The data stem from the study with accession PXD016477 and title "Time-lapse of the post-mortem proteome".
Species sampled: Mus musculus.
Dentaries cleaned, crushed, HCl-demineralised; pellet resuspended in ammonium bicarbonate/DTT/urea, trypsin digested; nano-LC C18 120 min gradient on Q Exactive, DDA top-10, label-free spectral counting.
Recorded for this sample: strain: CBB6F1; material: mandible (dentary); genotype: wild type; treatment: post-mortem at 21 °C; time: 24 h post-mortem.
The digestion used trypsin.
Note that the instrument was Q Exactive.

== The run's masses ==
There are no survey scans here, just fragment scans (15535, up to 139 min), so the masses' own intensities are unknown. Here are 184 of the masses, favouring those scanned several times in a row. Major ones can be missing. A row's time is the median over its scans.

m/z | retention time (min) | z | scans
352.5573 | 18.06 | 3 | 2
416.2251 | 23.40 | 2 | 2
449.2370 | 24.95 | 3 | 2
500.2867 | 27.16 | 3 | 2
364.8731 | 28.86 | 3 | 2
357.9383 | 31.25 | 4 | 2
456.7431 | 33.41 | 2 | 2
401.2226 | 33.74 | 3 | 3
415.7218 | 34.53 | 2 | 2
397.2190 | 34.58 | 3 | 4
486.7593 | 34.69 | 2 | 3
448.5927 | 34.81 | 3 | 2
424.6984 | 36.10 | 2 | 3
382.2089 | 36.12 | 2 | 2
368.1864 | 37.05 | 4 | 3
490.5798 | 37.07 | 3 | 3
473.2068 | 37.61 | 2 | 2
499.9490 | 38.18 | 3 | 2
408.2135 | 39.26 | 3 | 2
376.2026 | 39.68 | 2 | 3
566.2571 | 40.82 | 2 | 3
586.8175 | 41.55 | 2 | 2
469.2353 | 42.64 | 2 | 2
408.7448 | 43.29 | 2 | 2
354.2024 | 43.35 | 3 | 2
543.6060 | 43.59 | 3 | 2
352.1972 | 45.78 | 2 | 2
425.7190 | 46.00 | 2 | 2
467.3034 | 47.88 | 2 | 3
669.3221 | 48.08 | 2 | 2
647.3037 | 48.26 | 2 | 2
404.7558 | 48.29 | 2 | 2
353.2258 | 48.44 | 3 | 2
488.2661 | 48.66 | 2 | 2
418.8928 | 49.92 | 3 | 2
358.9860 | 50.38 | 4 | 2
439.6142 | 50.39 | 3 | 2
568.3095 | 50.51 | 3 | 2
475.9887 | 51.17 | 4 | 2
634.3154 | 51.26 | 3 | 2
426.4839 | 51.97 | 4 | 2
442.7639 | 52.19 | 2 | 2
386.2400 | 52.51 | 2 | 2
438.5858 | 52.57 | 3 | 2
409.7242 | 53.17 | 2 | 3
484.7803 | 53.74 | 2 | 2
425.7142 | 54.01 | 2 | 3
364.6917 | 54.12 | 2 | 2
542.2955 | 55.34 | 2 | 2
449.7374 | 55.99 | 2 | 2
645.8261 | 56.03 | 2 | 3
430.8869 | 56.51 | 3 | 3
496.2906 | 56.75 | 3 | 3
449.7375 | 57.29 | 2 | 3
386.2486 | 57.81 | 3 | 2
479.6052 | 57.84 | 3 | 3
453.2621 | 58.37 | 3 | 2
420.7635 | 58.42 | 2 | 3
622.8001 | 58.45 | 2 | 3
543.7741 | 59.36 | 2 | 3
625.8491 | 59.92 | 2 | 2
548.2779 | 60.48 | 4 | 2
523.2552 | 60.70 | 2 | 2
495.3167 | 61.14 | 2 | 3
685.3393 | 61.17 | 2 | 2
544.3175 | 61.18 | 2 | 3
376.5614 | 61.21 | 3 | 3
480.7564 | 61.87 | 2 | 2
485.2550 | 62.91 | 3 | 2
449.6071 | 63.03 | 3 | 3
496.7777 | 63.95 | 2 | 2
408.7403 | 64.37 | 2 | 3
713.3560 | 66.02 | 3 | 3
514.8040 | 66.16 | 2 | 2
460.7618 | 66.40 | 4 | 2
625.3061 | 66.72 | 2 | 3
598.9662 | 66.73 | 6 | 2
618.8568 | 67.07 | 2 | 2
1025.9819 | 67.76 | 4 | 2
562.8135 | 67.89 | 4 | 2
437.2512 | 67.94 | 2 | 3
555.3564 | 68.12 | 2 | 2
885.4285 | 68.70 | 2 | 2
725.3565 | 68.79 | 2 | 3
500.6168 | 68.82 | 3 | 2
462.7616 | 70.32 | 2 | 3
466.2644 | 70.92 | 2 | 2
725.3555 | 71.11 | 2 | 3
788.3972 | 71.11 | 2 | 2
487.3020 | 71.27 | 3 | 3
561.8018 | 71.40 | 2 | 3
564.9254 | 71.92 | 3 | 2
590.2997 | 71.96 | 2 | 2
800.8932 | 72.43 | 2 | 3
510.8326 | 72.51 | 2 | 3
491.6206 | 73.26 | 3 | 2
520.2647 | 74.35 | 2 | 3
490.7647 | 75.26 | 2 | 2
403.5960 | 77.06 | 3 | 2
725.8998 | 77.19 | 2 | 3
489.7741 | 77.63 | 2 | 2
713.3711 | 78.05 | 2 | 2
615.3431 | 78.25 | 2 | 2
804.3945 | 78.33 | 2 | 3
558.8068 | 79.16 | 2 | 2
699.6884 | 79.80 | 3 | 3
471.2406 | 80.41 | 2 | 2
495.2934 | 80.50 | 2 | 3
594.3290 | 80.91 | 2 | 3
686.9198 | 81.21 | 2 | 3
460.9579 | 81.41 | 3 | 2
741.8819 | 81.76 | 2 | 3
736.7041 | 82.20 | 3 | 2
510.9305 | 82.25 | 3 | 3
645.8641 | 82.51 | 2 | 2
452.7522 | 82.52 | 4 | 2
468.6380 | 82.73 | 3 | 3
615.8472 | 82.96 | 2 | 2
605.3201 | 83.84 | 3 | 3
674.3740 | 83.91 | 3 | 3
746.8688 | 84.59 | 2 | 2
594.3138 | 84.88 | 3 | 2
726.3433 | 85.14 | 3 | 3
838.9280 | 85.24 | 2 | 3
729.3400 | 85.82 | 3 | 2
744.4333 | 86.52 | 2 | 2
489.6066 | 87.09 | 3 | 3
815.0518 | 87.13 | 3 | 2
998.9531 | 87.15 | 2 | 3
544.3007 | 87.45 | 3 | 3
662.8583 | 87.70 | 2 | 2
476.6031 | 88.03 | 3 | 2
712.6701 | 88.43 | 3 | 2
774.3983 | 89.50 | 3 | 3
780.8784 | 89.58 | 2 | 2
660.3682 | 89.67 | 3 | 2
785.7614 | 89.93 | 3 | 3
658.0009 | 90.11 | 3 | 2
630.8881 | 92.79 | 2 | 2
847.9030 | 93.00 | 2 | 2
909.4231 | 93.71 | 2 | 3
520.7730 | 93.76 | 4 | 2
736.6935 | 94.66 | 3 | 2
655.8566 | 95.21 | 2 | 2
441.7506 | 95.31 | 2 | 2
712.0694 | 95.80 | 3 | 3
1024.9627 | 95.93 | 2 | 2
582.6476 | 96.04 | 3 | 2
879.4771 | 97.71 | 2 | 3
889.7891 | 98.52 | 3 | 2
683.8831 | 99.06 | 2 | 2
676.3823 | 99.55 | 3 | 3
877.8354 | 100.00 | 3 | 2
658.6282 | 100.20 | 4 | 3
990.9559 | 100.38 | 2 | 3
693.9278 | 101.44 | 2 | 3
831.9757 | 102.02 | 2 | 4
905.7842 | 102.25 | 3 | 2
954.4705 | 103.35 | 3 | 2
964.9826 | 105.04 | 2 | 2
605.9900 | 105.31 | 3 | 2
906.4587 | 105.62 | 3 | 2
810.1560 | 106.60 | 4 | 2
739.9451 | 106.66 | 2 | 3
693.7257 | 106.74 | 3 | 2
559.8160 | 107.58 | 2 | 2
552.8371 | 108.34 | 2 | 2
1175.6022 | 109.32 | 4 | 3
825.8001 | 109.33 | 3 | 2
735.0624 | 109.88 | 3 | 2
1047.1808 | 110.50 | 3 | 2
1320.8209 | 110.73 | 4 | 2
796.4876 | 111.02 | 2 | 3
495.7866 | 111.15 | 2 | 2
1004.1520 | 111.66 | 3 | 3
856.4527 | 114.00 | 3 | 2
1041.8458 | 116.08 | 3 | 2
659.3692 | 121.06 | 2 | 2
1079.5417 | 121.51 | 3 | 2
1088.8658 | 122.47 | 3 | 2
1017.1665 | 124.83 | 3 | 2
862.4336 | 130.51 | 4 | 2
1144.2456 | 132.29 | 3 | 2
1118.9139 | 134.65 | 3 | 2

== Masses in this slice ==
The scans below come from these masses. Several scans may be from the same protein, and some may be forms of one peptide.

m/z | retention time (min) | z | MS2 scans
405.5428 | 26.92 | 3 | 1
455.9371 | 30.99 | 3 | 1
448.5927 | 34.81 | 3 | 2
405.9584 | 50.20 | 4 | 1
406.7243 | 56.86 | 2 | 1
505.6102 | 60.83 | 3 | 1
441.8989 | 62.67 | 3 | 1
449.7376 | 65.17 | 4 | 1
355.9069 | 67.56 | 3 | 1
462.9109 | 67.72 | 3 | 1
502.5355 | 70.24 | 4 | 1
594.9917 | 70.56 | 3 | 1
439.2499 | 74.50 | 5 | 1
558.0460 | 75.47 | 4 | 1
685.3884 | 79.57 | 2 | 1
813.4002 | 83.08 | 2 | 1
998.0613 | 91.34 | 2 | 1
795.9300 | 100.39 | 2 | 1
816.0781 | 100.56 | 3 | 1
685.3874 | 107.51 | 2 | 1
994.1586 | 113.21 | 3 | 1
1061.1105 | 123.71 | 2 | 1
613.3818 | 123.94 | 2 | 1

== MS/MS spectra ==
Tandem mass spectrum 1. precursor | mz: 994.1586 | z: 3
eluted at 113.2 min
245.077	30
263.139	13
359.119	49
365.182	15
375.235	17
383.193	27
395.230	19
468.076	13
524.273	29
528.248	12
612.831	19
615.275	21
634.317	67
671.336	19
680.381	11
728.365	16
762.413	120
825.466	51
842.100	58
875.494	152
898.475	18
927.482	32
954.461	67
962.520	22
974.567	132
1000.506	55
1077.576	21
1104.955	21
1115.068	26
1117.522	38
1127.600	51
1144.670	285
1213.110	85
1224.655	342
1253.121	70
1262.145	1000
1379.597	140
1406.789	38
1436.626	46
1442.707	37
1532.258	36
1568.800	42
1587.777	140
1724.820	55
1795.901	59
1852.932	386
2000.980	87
Proposed sequence: DENVPPTVEFGPEYFDGLVIKSGDSLR, 99%
Source protein: Titin (Ttn, A2ASS6)
Ions assigned: 245.077 (b2); 359.119 (b3); 375.235 (y3); 395.230 (int(VPPT)); 524.273 (int(PPTVE)); 634.317 (y6); 762.413 (y7); 875.494 (y8); 898.475 (y16^2); 974.567 (y9); 1000.506 (y18^2); 1144.670 (y11); 1253.121 (y23-H2O^2); 1262.145 (y23^2); 1795.901 (y16); 1852.932 (y17)

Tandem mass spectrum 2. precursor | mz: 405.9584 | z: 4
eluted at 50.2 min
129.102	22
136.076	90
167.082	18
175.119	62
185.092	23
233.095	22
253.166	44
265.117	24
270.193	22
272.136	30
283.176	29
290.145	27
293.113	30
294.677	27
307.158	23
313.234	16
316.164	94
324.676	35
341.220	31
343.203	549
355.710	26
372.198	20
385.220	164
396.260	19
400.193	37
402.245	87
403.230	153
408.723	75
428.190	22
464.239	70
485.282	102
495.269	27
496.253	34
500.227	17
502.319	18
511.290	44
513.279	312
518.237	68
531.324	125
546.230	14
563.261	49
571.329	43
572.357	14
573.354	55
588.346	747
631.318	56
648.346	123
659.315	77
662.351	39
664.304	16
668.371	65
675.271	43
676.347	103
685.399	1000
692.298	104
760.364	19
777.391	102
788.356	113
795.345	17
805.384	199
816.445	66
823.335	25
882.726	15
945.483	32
Proposed sequence: IRDQYEMPGKLDR, 99%
Source protein: Titin (Ttn, A2ASS6)
Ions assigned: 136.076 (Imm-Y); 175.119 (y1); 253.166 (b2-NH3); 265.117 (int(YE-CO)); 270.193 (b2); 272.136 (y2-H2O); 283.176 (int(PGK)); 290.145 (y2); 293.113 (int(YE)); 294.677 (y5^2); 343.203 (y6^2); 385.220 (b3); 396.260 (int(PGKL)); 400.193 (int(RDQ)); 403.230 (y3); 408.723 (y7^2); 464.239 (y8-H2O^2); 485.282 (a4); 495.269 (b4-H2O); 496.253 (b4-NH3); 511.290 (int(PGKLD)); 513.279 (b4); 531.324 (y4); 563.261 (int(RDQY)); 588.346 (y5); 648.346 (a5); 659.315 (b5-NH3); 668.371 (y6-NH3); 676.347 (b5); 685.399 (y6); 777.391 (a6); 788.356 (b6-NH3); 805.384 (b6); 816.445 (y7); 945.483 (y8)

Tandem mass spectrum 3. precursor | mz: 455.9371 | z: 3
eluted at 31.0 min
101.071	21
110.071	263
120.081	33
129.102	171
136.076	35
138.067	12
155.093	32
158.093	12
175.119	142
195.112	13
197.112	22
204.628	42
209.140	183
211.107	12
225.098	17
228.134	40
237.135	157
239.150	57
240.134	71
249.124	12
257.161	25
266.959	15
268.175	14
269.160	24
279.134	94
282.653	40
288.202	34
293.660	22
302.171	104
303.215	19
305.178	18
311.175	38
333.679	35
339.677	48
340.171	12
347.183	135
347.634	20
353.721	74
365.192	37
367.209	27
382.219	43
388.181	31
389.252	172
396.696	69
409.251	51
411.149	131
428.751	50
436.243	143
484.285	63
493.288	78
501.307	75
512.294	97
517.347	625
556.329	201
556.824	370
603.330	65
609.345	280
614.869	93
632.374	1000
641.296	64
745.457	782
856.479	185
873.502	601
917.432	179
Proposed sequence: HVQKQIDKTLR, 99%
Source protein: Titin (Ttn, A2ASS6)
Ions assigned: 101.071 (Imm-Q); 110.071 (Imm-H); 158.093 (y1-NH3); 175.119 (y1); 209.140 (a2); 228.134 (int(VQ)); 237.135 (b2); 257.161 (int(QK)); 288.202 (y2); 302.171 (b5-H2O^2); 311.175 (b5^2); 347.183 (b3-H2O); 365.192 (b3); 389.252 (y3); 428.751 (y7-NH3^2); 484.285 (int(VQKQ)); 493.288 (b4); 501.307 (y8^2); 517.347 (y4); 556.329 (y9-H2O^2); 556.824 (y9-NH3^2); 603.330 (b5-H2O); 614.869 (y10^2); 632.374 (y5); 745.457 (y6); 856.479 (y7-NH3); 873.502 (y7)

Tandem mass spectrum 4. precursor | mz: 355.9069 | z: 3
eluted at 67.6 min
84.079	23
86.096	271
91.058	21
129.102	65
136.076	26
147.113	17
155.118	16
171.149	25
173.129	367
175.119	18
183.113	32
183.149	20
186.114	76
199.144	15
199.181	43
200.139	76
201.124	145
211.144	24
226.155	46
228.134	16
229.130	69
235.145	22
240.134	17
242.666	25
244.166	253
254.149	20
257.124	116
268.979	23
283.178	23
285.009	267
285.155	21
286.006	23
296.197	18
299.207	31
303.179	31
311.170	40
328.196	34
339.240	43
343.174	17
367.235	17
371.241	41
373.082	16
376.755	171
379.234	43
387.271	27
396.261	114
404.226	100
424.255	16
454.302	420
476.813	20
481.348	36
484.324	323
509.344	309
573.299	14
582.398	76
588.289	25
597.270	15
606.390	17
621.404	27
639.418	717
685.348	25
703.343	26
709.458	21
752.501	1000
Proposed sequence: ISILGKPLPK, 99%
Source protein: Titin (Ttn, A2ASS6)
Ions assigned: 86.096 (Imm-L/I); 129.102 (y1-H2O); 147.113 (y1); 173.129 (a2); 183.113 (b2-H2O); 183.149 (int(PL-CO)); 201.124 (b2); 211.144 (int(PL)); 226.155 (y2-H2O); 244.166 (y2); 283.178 (int(GKP)); 296.197 (b3-H2O); 299.207 (int(LGK)); 339.240 (y3-H2O); 376.755 (y7^2); 396.261 (int(LGKP)); 454.302 (y4); 476.813 (y9^2); 582.398 (y5); 639.418 (y6); 709.458 (b7); 752.501 (y7)

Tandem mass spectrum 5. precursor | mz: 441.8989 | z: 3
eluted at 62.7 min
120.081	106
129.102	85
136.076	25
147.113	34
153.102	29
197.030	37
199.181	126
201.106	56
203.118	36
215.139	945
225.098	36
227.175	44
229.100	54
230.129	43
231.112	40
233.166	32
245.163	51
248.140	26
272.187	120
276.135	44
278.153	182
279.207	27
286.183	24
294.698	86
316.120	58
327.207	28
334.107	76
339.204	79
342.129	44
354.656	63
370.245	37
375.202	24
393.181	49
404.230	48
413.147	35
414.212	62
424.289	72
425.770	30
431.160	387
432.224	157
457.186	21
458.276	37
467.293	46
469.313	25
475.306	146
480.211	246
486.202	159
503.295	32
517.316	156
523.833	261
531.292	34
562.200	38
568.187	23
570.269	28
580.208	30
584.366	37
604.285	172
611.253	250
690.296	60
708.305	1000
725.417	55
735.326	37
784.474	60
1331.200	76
Proposed sequence: IKQFVPMSDMK, 99%
Source protein: Titin (Ttn, A2ASS6)
Ions assigned: 120.081 (Imm-F); 129.102 (y1-H2O); 147.113 (y1); 278.153 (y2); 334.107 (int(MSD)); 354.656 (y6^2); 370.245 (b3); 375.202 (int(QFV)); 393.181 (y3); 404.230 (int(KQF)); 431.160 (int(PMSD)); 480.211 (y4); 503.295 (int(KQFV)); 517.316 (b4); 562.200 (int(PMSDM)); 611.253 (y5); 690.296 (y6-H2O); 708.305 (y6)

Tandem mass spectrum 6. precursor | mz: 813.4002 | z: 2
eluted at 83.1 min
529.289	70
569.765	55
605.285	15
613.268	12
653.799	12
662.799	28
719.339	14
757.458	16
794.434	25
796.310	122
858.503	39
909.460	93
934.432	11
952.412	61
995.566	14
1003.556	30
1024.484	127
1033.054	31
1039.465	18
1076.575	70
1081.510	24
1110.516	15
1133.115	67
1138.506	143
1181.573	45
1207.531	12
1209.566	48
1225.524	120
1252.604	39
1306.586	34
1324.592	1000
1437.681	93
Proposed sequence: VSWRPPADDGGADILG, 99%
Source protein: Titin (Ttn, A2ASS6)
Ions assigned: 529.289 (b4); 569.765 (b11^2); 605.285 (b12^2); 653.799 (b13-H2O^2); 662.799 (b13^2); 719.339 (b14^2); 794.434 (b7); 909.460 (b8); 1024.484 (b9); 1081.510 (b10); 1181.573 (a12); 1209.566 (b12); 1306.586 (b13-H2O); 1324.592 (b13); 1437.681 (b14)

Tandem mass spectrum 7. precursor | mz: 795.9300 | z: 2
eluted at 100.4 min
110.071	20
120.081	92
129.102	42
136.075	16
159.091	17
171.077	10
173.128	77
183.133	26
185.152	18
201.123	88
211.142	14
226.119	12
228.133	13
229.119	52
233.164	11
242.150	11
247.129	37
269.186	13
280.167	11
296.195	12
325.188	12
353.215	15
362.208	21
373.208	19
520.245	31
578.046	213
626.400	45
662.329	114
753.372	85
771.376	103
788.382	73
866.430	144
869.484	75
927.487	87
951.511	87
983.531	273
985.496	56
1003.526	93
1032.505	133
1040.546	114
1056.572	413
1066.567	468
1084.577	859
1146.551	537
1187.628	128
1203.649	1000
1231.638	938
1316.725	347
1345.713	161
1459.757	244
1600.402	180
Proposed sequence: SLIGVRNENTFLDL, 99%
Source protein: UTP--glucose-1-phosphate uridylyltransferase (Ugp2, Q91ZJ5)
Ions assigned: 120.081 (Imm-F); 173.128 (a2); 201.123 (b2); 229.119 (y2-H2O); 247.129 (y2); 296.195 (b3-H2O); 353.215 (b4-H2O); 362.208 (b7-NH3^2); 626.400 (b6); 869.484 (b8); 983.531 (b9); 1066.567 (b10-H2O); 1084.577 (b10); 1203.649 (a11); 1231.638 (b11); 1459.757 (b13)

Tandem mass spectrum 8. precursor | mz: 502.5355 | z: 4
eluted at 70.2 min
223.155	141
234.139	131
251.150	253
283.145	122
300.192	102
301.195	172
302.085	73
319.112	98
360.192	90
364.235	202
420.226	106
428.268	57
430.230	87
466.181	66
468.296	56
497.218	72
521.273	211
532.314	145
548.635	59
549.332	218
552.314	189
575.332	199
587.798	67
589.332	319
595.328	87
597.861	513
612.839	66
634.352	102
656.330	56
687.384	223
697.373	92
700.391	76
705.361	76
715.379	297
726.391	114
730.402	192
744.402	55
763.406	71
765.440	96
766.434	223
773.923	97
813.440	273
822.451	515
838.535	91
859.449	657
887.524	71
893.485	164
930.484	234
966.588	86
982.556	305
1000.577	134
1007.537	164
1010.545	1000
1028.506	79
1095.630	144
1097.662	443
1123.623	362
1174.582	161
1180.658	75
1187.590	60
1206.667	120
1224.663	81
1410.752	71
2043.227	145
Proposed sequence: IHIPFKGRPTPEITWSK, 99%
Source protein: Titin (Ttn, A2ASS6)
Ions assigned: 223.155 (a2); 251.150 (b2); 364.235 (b3); 420.226 (y3); 521.273 (y4); 548.635 (y14^3); 634.352 (y5); 687.384 (b12^2); 700.391 (y12^2); 763.406 (y6); 773.923 (y13^2); 813.440 (y14-H2O^2); 822.451 (y14^2)

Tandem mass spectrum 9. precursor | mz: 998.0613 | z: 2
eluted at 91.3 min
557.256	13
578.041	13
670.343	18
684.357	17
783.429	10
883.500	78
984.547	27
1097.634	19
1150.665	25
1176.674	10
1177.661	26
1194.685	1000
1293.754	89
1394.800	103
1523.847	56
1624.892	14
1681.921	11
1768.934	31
Proposed sequence: ILSGTETVPLTPVAQEALR, 99%
Source protein: Titin (Ttn, A2ASS6)
Ions assigned: 684.357 (b7-H2O); 783.429 (b8-H2O); 883.500 (y8); 984.547 (y9); 1097.634 (y10); 1176.674 (y11-H2O); 1177.661 (y11-NH3); 1194.685 (y11); 1293.754 (y12); 1394.800 (y13); 1523.847 (y14); 1624.892 (y15); 1681.921 (y16); 1768.934 (y17)

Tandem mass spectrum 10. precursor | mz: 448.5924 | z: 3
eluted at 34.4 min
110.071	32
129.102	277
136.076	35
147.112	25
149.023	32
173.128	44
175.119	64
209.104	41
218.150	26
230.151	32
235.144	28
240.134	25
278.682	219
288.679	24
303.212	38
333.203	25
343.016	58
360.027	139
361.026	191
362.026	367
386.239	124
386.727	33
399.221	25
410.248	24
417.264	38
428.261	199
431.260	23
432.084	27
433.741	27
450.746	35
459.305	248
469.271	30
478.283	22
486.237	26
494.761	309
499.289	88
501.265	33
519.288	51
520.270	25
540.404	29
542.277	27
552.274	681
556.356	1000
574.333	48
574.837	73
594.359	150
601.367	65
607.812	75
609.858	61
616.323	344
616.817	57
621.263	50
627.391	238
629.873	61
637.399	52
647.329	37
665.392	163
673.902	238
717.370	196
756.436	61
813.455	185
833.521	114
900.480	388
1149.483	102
Proposed sequence: TKLTSGEAPGVRK, 99%
Source protein: Titin (Ttn, A2ASS6)
Ions assigned: 129.102 (y1-H2O); 147.112 (y1); 230.151 (b2); 278.682 (y5^2); 303.212 (y2); 410.248 (int(PGVR)); 450.746 (y9^2); 459.305 (y4); 501.265 (y10^2); 556.356 (y5); 627.391 (y6); 717.370 (b7); 756.436 (y7); 813.455 (y8); 900.480 (y9)

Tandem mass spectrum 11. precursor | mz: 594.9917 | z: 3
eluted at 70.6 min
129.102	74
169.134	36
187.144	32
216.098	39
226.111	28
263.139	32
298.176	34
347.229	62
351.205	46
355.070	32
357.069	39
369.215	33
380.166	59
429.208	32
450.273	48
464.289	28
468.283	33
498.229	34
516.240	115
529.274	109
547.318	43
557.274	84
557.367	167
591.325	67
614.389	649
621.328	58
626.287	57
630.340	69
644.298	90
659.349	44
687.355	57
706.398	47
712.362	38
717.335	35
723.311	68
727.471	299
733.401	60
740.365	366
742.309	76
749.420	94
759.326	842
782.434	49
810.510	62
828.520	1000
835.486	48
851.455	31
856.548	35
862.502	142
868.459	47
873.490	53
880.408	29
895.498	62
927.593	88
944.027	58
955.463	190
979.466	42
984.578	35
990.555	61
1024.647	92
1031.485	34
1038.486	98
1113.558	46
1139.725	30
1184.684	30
Proposed sequence: NEKGQSDPVTIGPLTVK, 99%
Source protein: Titin (Ttn, A2ASS6)
Ions assigned: 129.102 (y1-H2O); 216.098 (a2); 298.176 (int(PVT)); 347.229 (y3); 369.215 (int(TIGP)); 380.166 (b7^2); 429.208 (b4); 464.289 (y9^2); 468.283 (int(PVTIG)); 529.274 (a5); 557.274 (b5); 557.367 (y5); 614.389 (y6); 626.287 (b6-H2O); 644.298 (b6); 706.398 (y14^2); 727.471 (y7); 742.309 (b7-NH3); 759.326 (b7); 810.510 (y8-H2O); 828.520 (y8); 927.593 (y9); 955.463 (b9); 1024.647 (y10); 1038.486 (b10-H2O)

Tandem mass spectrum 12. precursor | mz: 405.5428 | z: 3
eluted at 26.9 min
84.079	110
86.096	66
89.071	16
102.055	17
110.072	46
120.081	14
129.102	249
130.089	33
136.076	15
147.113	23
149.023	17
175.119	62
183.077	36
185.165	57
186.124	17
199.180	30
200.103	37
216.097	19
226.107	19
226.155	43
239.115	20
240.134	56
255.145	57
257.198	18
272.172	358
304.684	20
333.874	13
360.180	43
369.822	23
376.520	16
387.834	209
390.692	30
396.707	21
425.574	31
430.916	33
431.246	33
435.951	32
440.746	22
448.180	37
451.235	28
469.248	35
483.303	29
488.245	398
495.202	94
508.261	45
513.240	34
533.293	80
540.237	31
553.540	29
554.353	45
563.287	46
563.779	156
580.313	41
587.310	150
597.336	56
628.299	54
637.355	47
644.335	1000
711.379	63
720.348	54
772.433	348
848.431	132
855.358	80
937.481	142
Proposed sequence: AQNEKGVSEPR, 99%
Source protein: Titin (Ttn, A2ASS6)
Ions assigned: 84.079 (Imm-K-NH3); 102.055 (Imm-E); 175.119 (y1); 183.077 (b2-NH3); 186.124 (int(KG)); 200.103 (b2); 255.145 (y2-NH3); 272.172 (y2); 451.235 (y8^2); 488.245 (y4); 508.261 (y9^2); 563.287 (y10-H2O^2); 563.779 (y10-NH3^2); 587.310 (y5); 628.299 (b6); 644.335 (y6); 772.433 (y7)

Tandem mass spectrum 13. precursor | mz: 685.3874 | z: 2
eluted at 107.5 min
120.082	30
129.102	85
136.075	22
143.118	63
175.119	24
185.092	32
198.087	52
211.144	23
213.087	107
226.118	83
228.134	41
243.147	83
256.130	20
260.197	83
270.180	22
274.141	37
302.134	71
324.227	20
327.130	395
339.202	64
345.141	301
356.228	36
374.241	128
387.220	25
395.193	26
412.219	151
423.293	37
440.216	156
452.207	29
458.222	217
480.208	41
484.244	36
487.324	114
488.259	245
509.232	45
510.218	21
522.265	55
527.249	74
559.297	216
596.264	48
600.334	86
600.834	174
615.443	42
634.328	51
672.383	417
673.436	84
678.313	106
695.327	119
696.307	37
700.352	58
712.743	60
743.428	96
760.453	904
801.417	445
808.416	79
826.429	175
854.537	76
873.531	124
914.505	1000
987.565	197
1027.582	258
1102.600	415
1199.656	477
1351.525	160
Proposed sequence: GLPDNISSVLNKL, 99%
Source protein: UTP--glucose-1-phosphate uridylyltransferase (Ugp2, Q91ZJ5)
Ions assigned: 143.118 (a2); 256.130 (int(SSV-H2O)); 260.197 (y2); 274.141 (int(SSV)); 327.130 (int(PDN)); 356.228 (y3-H2O); 374.241 (y3); 387.220 (int(ISSV)); 440.216 (int(LPDN)); 480.208 (b5-NH3); 487.324 (y4); 600.334 (y11^2); 673.436 (y6); 743.428 (y7-NH3); 760.453 (y7); 873.531 (y8); 987.565 (y9); 1102.600 (y10); 1199.656 (y11)

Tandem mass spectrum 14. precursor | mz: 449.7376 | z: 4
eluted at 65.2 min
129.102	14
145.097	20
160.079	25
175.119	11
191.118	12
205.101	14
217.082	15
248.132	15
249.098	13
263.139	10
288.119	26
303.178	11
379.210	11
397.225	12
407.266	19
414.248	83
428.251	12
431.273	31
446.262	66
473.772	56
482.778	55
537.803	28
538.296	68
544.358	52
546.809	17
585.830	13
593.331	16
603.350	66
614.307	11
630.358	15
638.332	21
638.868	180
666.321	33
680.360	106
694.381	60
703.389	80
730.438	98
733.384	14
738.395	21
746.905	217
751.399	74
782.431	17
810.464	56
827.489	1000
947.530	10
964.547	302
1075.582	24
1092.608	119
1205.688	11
Proposed sequence: MTASEALQHPWLKQR, 99%
Source protein: Titin (Ttn, A2ASS6)
Ions assigned: 175.119 (y1); 205.101 (a2); 217.082 (int(SE)); 288.119 (int(ASE)); 303.178 (y2); 379.210 (int(LQH)); 397.225 (int(PWL)); 414.248 (y6^2); 431.273 (y3); 482.778 (y7^2); 538.296 (y8-NH3^2); 544.358 (y4); 546.809 (y8^2); 603.350 (y9^2); 630.358 (y10-NH3^2); 638.868 (y10^2); 694.381 (y11-H2O^2); 703.389 (y11^2); 730.438 (y5); 738.395 (y12-NH3^2); 746.905 (y12^2); 782.431 (y13^2); 810.464 (y6-NH3); 827.489 (y6); 947.530 (y7-NH3); 964.547 (y7); 1075.582 (y8-NH3); 1092.608 (y8); 1205.688 (y9)

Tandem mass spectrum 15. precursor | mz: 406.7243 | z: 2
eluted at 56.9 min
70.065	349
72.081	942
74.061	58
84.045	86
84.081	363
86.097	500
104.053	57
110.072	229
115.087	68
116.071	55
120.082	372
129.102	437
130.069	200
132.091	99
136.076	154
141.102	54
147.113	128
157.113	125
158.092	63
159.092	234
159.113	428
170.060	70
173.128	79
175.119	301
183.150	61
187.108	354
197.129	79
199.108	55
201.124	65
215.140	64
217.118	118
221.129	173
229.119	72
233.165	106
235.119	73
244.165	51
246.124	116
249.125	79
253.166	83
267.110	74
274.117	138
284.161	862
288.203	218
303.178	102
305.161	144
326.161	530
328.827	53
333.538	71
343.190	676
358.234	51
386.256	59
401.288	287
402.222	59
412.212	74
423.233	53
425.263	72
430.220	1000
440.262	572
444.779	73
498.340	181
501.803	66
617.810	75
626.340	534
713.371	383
Proposed sequence: VSWRPPA, 95%
Source protein: Titin (Ttn, A2ASS6)
Ions assigned: 70.065 (Imm-P); 72.081 (Imm-V); 159.092 (Imm-W); 159.113 (a2); 187.108 (b2); 284.161 (y3); 305.161 (b5-NH3^2); 412.212 (int(SWR-H2O)); 423.233 (y4-NH3); 430.220 (int(SWR)); 440.262 (y4); 626.340 (b5); 713.371 (y6)

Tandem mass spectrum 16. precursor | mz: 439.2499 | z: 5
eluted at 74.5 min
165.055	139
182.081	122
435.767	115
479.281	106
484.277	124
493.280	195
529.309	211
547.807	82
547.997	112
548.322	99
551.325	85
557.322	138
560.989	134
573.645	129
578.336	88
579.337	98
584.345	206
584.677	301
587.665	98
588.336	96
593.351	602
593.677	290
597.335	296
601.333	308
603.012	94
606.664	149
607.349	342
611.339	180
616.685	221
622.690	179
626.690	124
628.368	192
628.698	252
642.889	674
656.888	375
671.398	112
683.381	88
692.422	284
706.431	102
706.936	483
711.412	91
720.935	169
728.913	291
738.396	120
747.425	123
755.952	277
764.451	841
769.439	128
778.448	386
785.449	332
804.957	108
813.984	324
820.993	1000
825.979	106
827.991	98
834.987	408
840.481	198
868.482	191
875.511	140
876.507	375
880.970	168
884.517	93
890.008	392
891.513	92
Proposed sequence: RRTGIGSGLSLSGIVHPELSR, 90%
Source protein: Very long-chain specific acyl-CoA dehydrogenase, mitochondrial (Acadvl, P50544)
Ions assigned: 484.277 (b10-H2O^2); 493.280 (b10^2); 547.807 (y10^2); 584.345 (b12-H2O^2); 593.351 (b12^2); 593.677 (y18^3); 601.333 (y5); 606.664 (b18^3); 738.396 (y6); 785.449 (b8); 804.957 (y16^2); 880.970 (y18-H2O^2); 890.008 (y18^2)

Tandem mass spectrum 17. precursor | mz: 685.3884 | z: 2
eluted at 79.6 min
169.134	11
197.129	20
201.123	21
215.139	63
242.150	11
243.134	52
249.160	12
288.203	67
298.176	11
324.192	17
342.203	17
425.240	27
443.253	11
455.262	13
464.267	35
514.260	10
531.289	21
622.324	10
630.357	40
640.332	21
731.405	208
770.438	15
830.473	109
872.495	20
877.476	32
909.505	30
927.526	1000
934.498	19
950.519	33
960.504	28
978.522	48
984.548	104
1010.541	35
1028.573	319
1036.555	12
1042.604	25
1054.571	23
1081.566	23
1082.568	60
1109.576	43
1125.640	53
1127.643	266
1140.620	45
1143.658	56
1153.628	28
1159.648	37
Proposed sequence: EIVTPVTVQDLR, 99%
Source protein: Titin (Ttn, A2ASS6)
Ions assigned: 169.134 (int(PV-CO)); 197.129 (int(PV)); 201.123 (int(VT)); 215.139 (a2); 243.134 (b2); 288.203 (y2); 298.176 (int(VTP)); 324.192 (b3-H2O); 342.203 (b3); 425.240 (b4-H2O); 443.253 (b4); 455.262 (y8-H2O^2); 464.267 (y8^2); 514.260 (y4-NH3); 531.289 (y4); 630.357 (y5); 640.332 (int(PVTVQD)); 731.405 (y6); 830.473 (y7); 927.526 (y8); 950.519 (b9-NH3); 1028.573 (y9); 1082.568 (b10); 1127.643 (y10)

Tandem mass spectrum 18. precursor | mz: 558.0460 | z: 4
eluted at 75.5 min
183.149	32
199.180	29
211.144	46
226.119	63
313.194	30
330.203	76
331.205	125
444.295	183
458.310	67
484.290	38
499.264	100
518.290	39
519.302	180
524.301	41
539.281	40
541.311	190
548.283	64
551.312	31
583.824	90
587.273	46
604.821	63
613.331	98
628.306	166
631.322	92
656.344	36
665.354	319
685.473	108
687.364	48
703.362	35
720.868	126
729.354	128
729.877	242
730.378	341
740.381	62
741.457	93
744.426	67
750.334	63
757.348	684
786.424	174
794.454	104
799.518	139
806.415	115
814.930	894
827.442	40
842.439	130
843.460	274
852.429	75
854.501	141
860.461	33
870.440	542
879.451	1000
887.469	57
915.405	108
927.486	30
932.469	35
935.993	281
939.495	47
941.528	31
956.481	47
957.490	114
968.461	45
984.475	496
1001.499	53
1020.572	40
Proposed sequence: STGLIEGLEYEHRVTAINAR, 90%
Source protein: Titin (Ttn, A2ASS6)
Ions assigned: 519.302 (y9^2); 583.824 (y10^2); 656.344 (y11-H2O^2); 665.354 (y11^2); 720.868 (y12-H2O^2); 729.877 (y12^2); 730.378 (y12^2+i); 786.424 (y13^2); 806.415 (y14-NH3^2); 814.930 (y14^2); 870.440 (b16-NH3^2); 879.451 (y15^2); 927.486 (y16-NH3^2); 935.993 (y16^2); 1020.572 (y9-NH3)

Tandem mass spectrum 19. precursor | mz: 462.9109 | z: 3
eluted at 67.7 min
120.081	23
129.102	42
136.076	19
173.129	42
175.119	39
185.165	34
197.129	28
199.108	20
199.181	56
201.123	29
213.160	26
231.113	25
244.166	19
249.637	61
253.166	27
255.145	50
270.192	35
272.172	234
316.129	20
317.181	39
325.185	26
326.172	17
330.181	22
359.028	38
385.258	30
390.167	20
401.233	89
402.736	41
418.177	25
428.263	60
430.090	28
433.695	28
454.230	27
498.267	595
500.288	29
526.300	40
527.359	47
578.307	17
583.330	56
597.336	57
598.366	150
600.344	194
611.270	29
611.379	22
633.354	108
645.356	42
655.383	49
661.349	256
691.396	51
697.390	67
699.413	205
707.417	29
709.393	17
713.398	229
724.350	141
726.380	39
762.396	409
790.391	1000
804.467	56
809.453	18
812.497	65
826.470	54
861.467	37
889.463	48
Proposed sequence: LRMPYEVPEPR, 99%
Source protein: Titin (Ttn, A2ASS6)
Ions assigned: 136.076 (Imm-Y); 175.119 (y1); 197.129 (int(VP)); 201.123 (b3^2); 249.637 (y4^2); 253.166 (b2-NH3); 255.145 (y2-NH3); 270.192 (b2); 272.172 (y2); 326.172 (int(EVP)); 390.167 (int(PYE)); 401.233 (b3); 498.267 (y4); 597.336 (y5); 633.354 (a5); 661.349 (b5); 726.380 (y6); 762.396 (a6); 790.391 (b6); 861.467 (a7); 889.463 (b7)

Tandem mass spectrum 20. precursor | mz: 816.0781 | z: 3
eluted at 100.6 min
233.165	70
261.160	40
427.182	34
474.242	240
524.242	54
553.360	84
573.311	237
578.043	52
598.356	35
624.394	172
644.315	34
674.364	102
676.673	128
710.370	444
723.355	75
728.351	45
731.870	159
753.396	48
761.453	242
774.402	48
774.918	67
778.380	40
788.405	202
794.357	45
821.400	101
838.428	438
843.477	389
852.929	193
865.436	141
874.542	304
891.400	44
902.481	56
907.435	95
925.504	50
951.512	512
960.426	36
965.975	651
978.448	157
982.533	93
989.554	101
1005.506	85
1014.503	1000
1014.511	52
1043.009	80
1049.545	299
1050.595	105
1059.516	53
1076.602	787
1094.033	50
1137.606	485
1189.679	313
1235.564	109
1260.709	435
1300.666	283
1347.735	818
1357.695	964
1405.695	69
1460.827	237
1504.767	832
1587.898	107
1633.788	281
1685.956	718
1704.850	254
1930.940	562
Proposed sequence: LFTGPPEAEFGYSVLQHVGGGQR, 99%
Source protein: Integrin, alpha 10 (Itga10, E9Q6R1)
Ions assigned: 233.165 (a2); 261.160 (b2); 427.182 (int(PEAE)); 474.242 (y5); 573.311 (y6); 710.370 (y7); 778.380 (y22^3); 821.400 (y8-NH3); 838.428 (y8); 852.929 (y16^2); 951.512 (y9); 965.975 (y18^2); 1005.506 (y19-H2O^2); 1014.503 (y19^2); 1043.009 (y20^2); 1137.606 (y11); 1300.666 (y12); 1357.695 (y13); 1504.767 (y14); 1704.850 (y16); 1930.940 (y18)

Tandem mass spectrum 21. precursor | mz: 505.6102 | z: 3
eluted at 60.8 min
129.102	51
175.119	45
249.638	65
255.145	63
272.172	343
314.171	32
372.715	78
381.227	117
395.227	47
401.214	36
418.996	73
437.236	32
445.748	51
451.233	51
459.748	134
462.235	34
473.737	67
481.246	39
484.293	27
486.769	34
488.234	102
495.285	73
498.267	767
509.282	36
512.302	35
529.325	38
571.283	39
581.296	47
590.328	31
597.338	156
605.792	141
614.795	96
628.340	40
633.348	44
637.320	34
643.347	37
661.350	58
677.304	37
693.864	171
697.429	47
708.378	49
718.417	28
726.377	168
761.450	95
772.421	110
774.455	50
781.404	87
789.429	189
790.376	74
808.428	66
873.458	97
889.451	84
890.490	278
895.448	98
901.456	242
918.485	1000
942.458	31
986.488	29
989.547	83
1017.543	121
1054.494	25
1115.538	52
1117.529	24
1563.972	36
Against scan 19, this peptide measures about 128.10 Da heavier. Shared peaks include that scan's y1, y2, y4, y4^2, y5 and y6. Moved by the same mass: that scan's b3 to 529.325 (b4 here), b6 to 918.485 (b7 here), b7 to 1017.543 (b8 here).
Proposed sequence: KLRMPYEVPEPR, 99%
Source protein: Titin (Ttn, A2ASS6)
Ions assigned: 175.119 (y1); 249.638 (y4^2); 255.145 (y2-NH3); 272.172 (y2); 395.227 (b6^2); 401.214 (y3); 451.233 (b7-NH3^2); 459.748 (b7^2); 481.246 (y4-NH3); 498.267 (y4); 509.282 (b8^2); 512.302 (b4-NH3); 529.325 (b4); 597.338 (y5); 637.320 (y10^2); 693.864 (y11^2); 708.378 (y6-H2O); 726.377 (y6); 772.421 (b6-NH3); 889.451 (y7); 890.490 (a7); 901.456 (b7-NH3); 918.485 (b7); 986.488 (y8); 1017.543 (b8); 1117.529 (y9)

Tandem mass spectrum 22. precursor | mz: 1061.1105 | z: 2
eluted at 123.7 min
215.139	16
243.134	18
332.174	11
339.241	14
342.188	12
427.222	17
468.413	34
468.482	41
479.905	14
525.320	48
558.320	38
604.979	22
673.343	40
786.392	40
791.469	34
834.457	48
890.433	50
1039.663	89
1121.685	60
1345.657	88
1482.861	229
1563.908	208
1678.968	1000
Relative to scan 17, the neutral mass is about 751.44 Da heavier. Shared peaks include that scan's b2. Moved by the same mass: scan 17's y2 to 1039.663 (y9 here), y6 to 1482.861 (y13 here), y8 to 1678.968 (y15 here).
Proposed sequence: EIVTPVTVQDLRVLPTIDL, 90%
Source protein: Titin (Ttn, A2ASS6)
Ions assigned: 215.139 (a2); 243.134 (b2); 427.222 (int(PTID)); 558.320 (y5); 791.469 (y14^2); 1039.663 (y9); 1482.861 (y13); 1563.908 (b14); 1678.968 (y15)

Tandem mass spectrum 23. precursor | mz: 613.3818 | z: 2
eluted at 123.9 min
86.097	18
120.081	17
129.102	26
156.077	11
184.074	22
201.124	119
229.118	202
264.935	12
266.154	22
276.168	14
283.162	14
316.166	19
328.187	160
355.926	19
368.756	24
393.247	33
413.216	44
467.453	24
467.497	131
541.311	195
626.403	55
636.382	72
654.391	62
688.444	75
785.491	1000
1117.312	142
Proposed sequence: DLVIPPAFKLL, 80%
Source protein: Titin (Ttn, A2ASS6), if the peptide is right
Ions assigned: 86.097 (Imm-L/I); 120.081 (Imm-F); 201.124 (a2); 229.118 (b2); 316.166 (int(PAF)); 328.187 (b3); 393.247 (y7^2); 413.216 (int(PPAF)); 541.311 (int(PPAFK)); 688.444 (y6); 785.491 (y7)

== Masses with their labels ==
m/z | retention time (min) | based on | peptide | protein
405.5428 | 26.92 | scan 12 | AQNEKGVSEPR | Ttn
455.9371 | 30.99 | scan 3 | HVQKQIDKTLR | Ttn
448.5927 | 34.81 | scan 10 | TKLTSGEAPGVRK | Ttn
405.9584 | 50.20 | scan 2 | IRDQYEMPGKLDR | Ttn
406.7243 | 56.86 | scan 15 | VSWRPPA | Ttn
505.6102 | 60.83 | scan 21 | KLRMPYEVPEPR | Ttn
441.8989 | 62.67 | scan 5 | IKQFVPMSDMK | Ttn
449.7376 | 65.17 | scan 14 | MTASEALQHPWLKQR | Ttn
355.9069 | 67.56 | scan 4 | ISILGKPLPK | Ttn
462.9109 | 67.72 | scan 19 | LRMPYEVPEPR | Ttn
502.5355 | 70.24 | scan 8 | IHIPFKGRPTPEITWSK | Ttn
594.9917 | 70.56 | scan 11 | NEKGQSDPVTIGPLTVK | Ttn
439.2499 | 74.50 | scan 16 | RRTGIGSGLSLSGIVHPELSR | Acadvl
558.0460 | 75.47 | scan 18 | STGLIEGLEYEHRVTAINAR | Ttn
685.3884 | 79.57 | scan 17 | EIVTPVTVQDLR | Ttn
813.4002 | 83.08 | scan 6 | VSWRPPADDGGADILG | Ttn
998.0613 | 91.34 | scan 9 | ILSGTETVPLTPVAQEALR | Ttn
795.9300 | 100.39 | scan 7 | SLIGVRNENTFLDL | Ugp2
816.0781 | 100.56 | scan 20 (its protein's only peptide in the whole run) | LFTGPPEAEFGYSVLQHVGGGQR | Itga10 (rests on one peptide)
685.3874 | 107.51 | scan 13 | GLPDNISSVLNKL | Ugp2
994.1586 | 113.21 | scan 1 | DENVPPTVEFGPEYFDGLVIKSGDSLR | Ttn
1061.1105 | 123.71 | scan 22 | EIVTPVTVQDLRVLPTIDL | Ttn
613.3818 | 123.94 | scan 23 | DLVIPPAFKLL (uncertain) | Ttn, if the peptide is right

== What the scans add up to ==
- Scans 1, 2, 3, 4, 5, 6, 8, 9, 10, 11, 12, 14, 15, 17, 18, 19, 21 and 22: 18 peptides of Titin (Ttn, A2ASS6). These scans cover residues 22190-22199, 25833-25849, 29328-29344, 29740-29766, 31500-31529, 31782-31801, 32036-32051, 32314-32326, 33283-33297, 33692-33702, 33706-33724, 33755-33766, 33779-33789 and 33794-33806 of its 35213 residues. Scan 23 may belong here too.
- Scans 7 and 13: 2 peptides of UTP--glucose-1-phosphate uridylyltransferase (Ugp2, Q91ZJ5). These scans cover residues 96-108 and 128-141 of its 508 residues.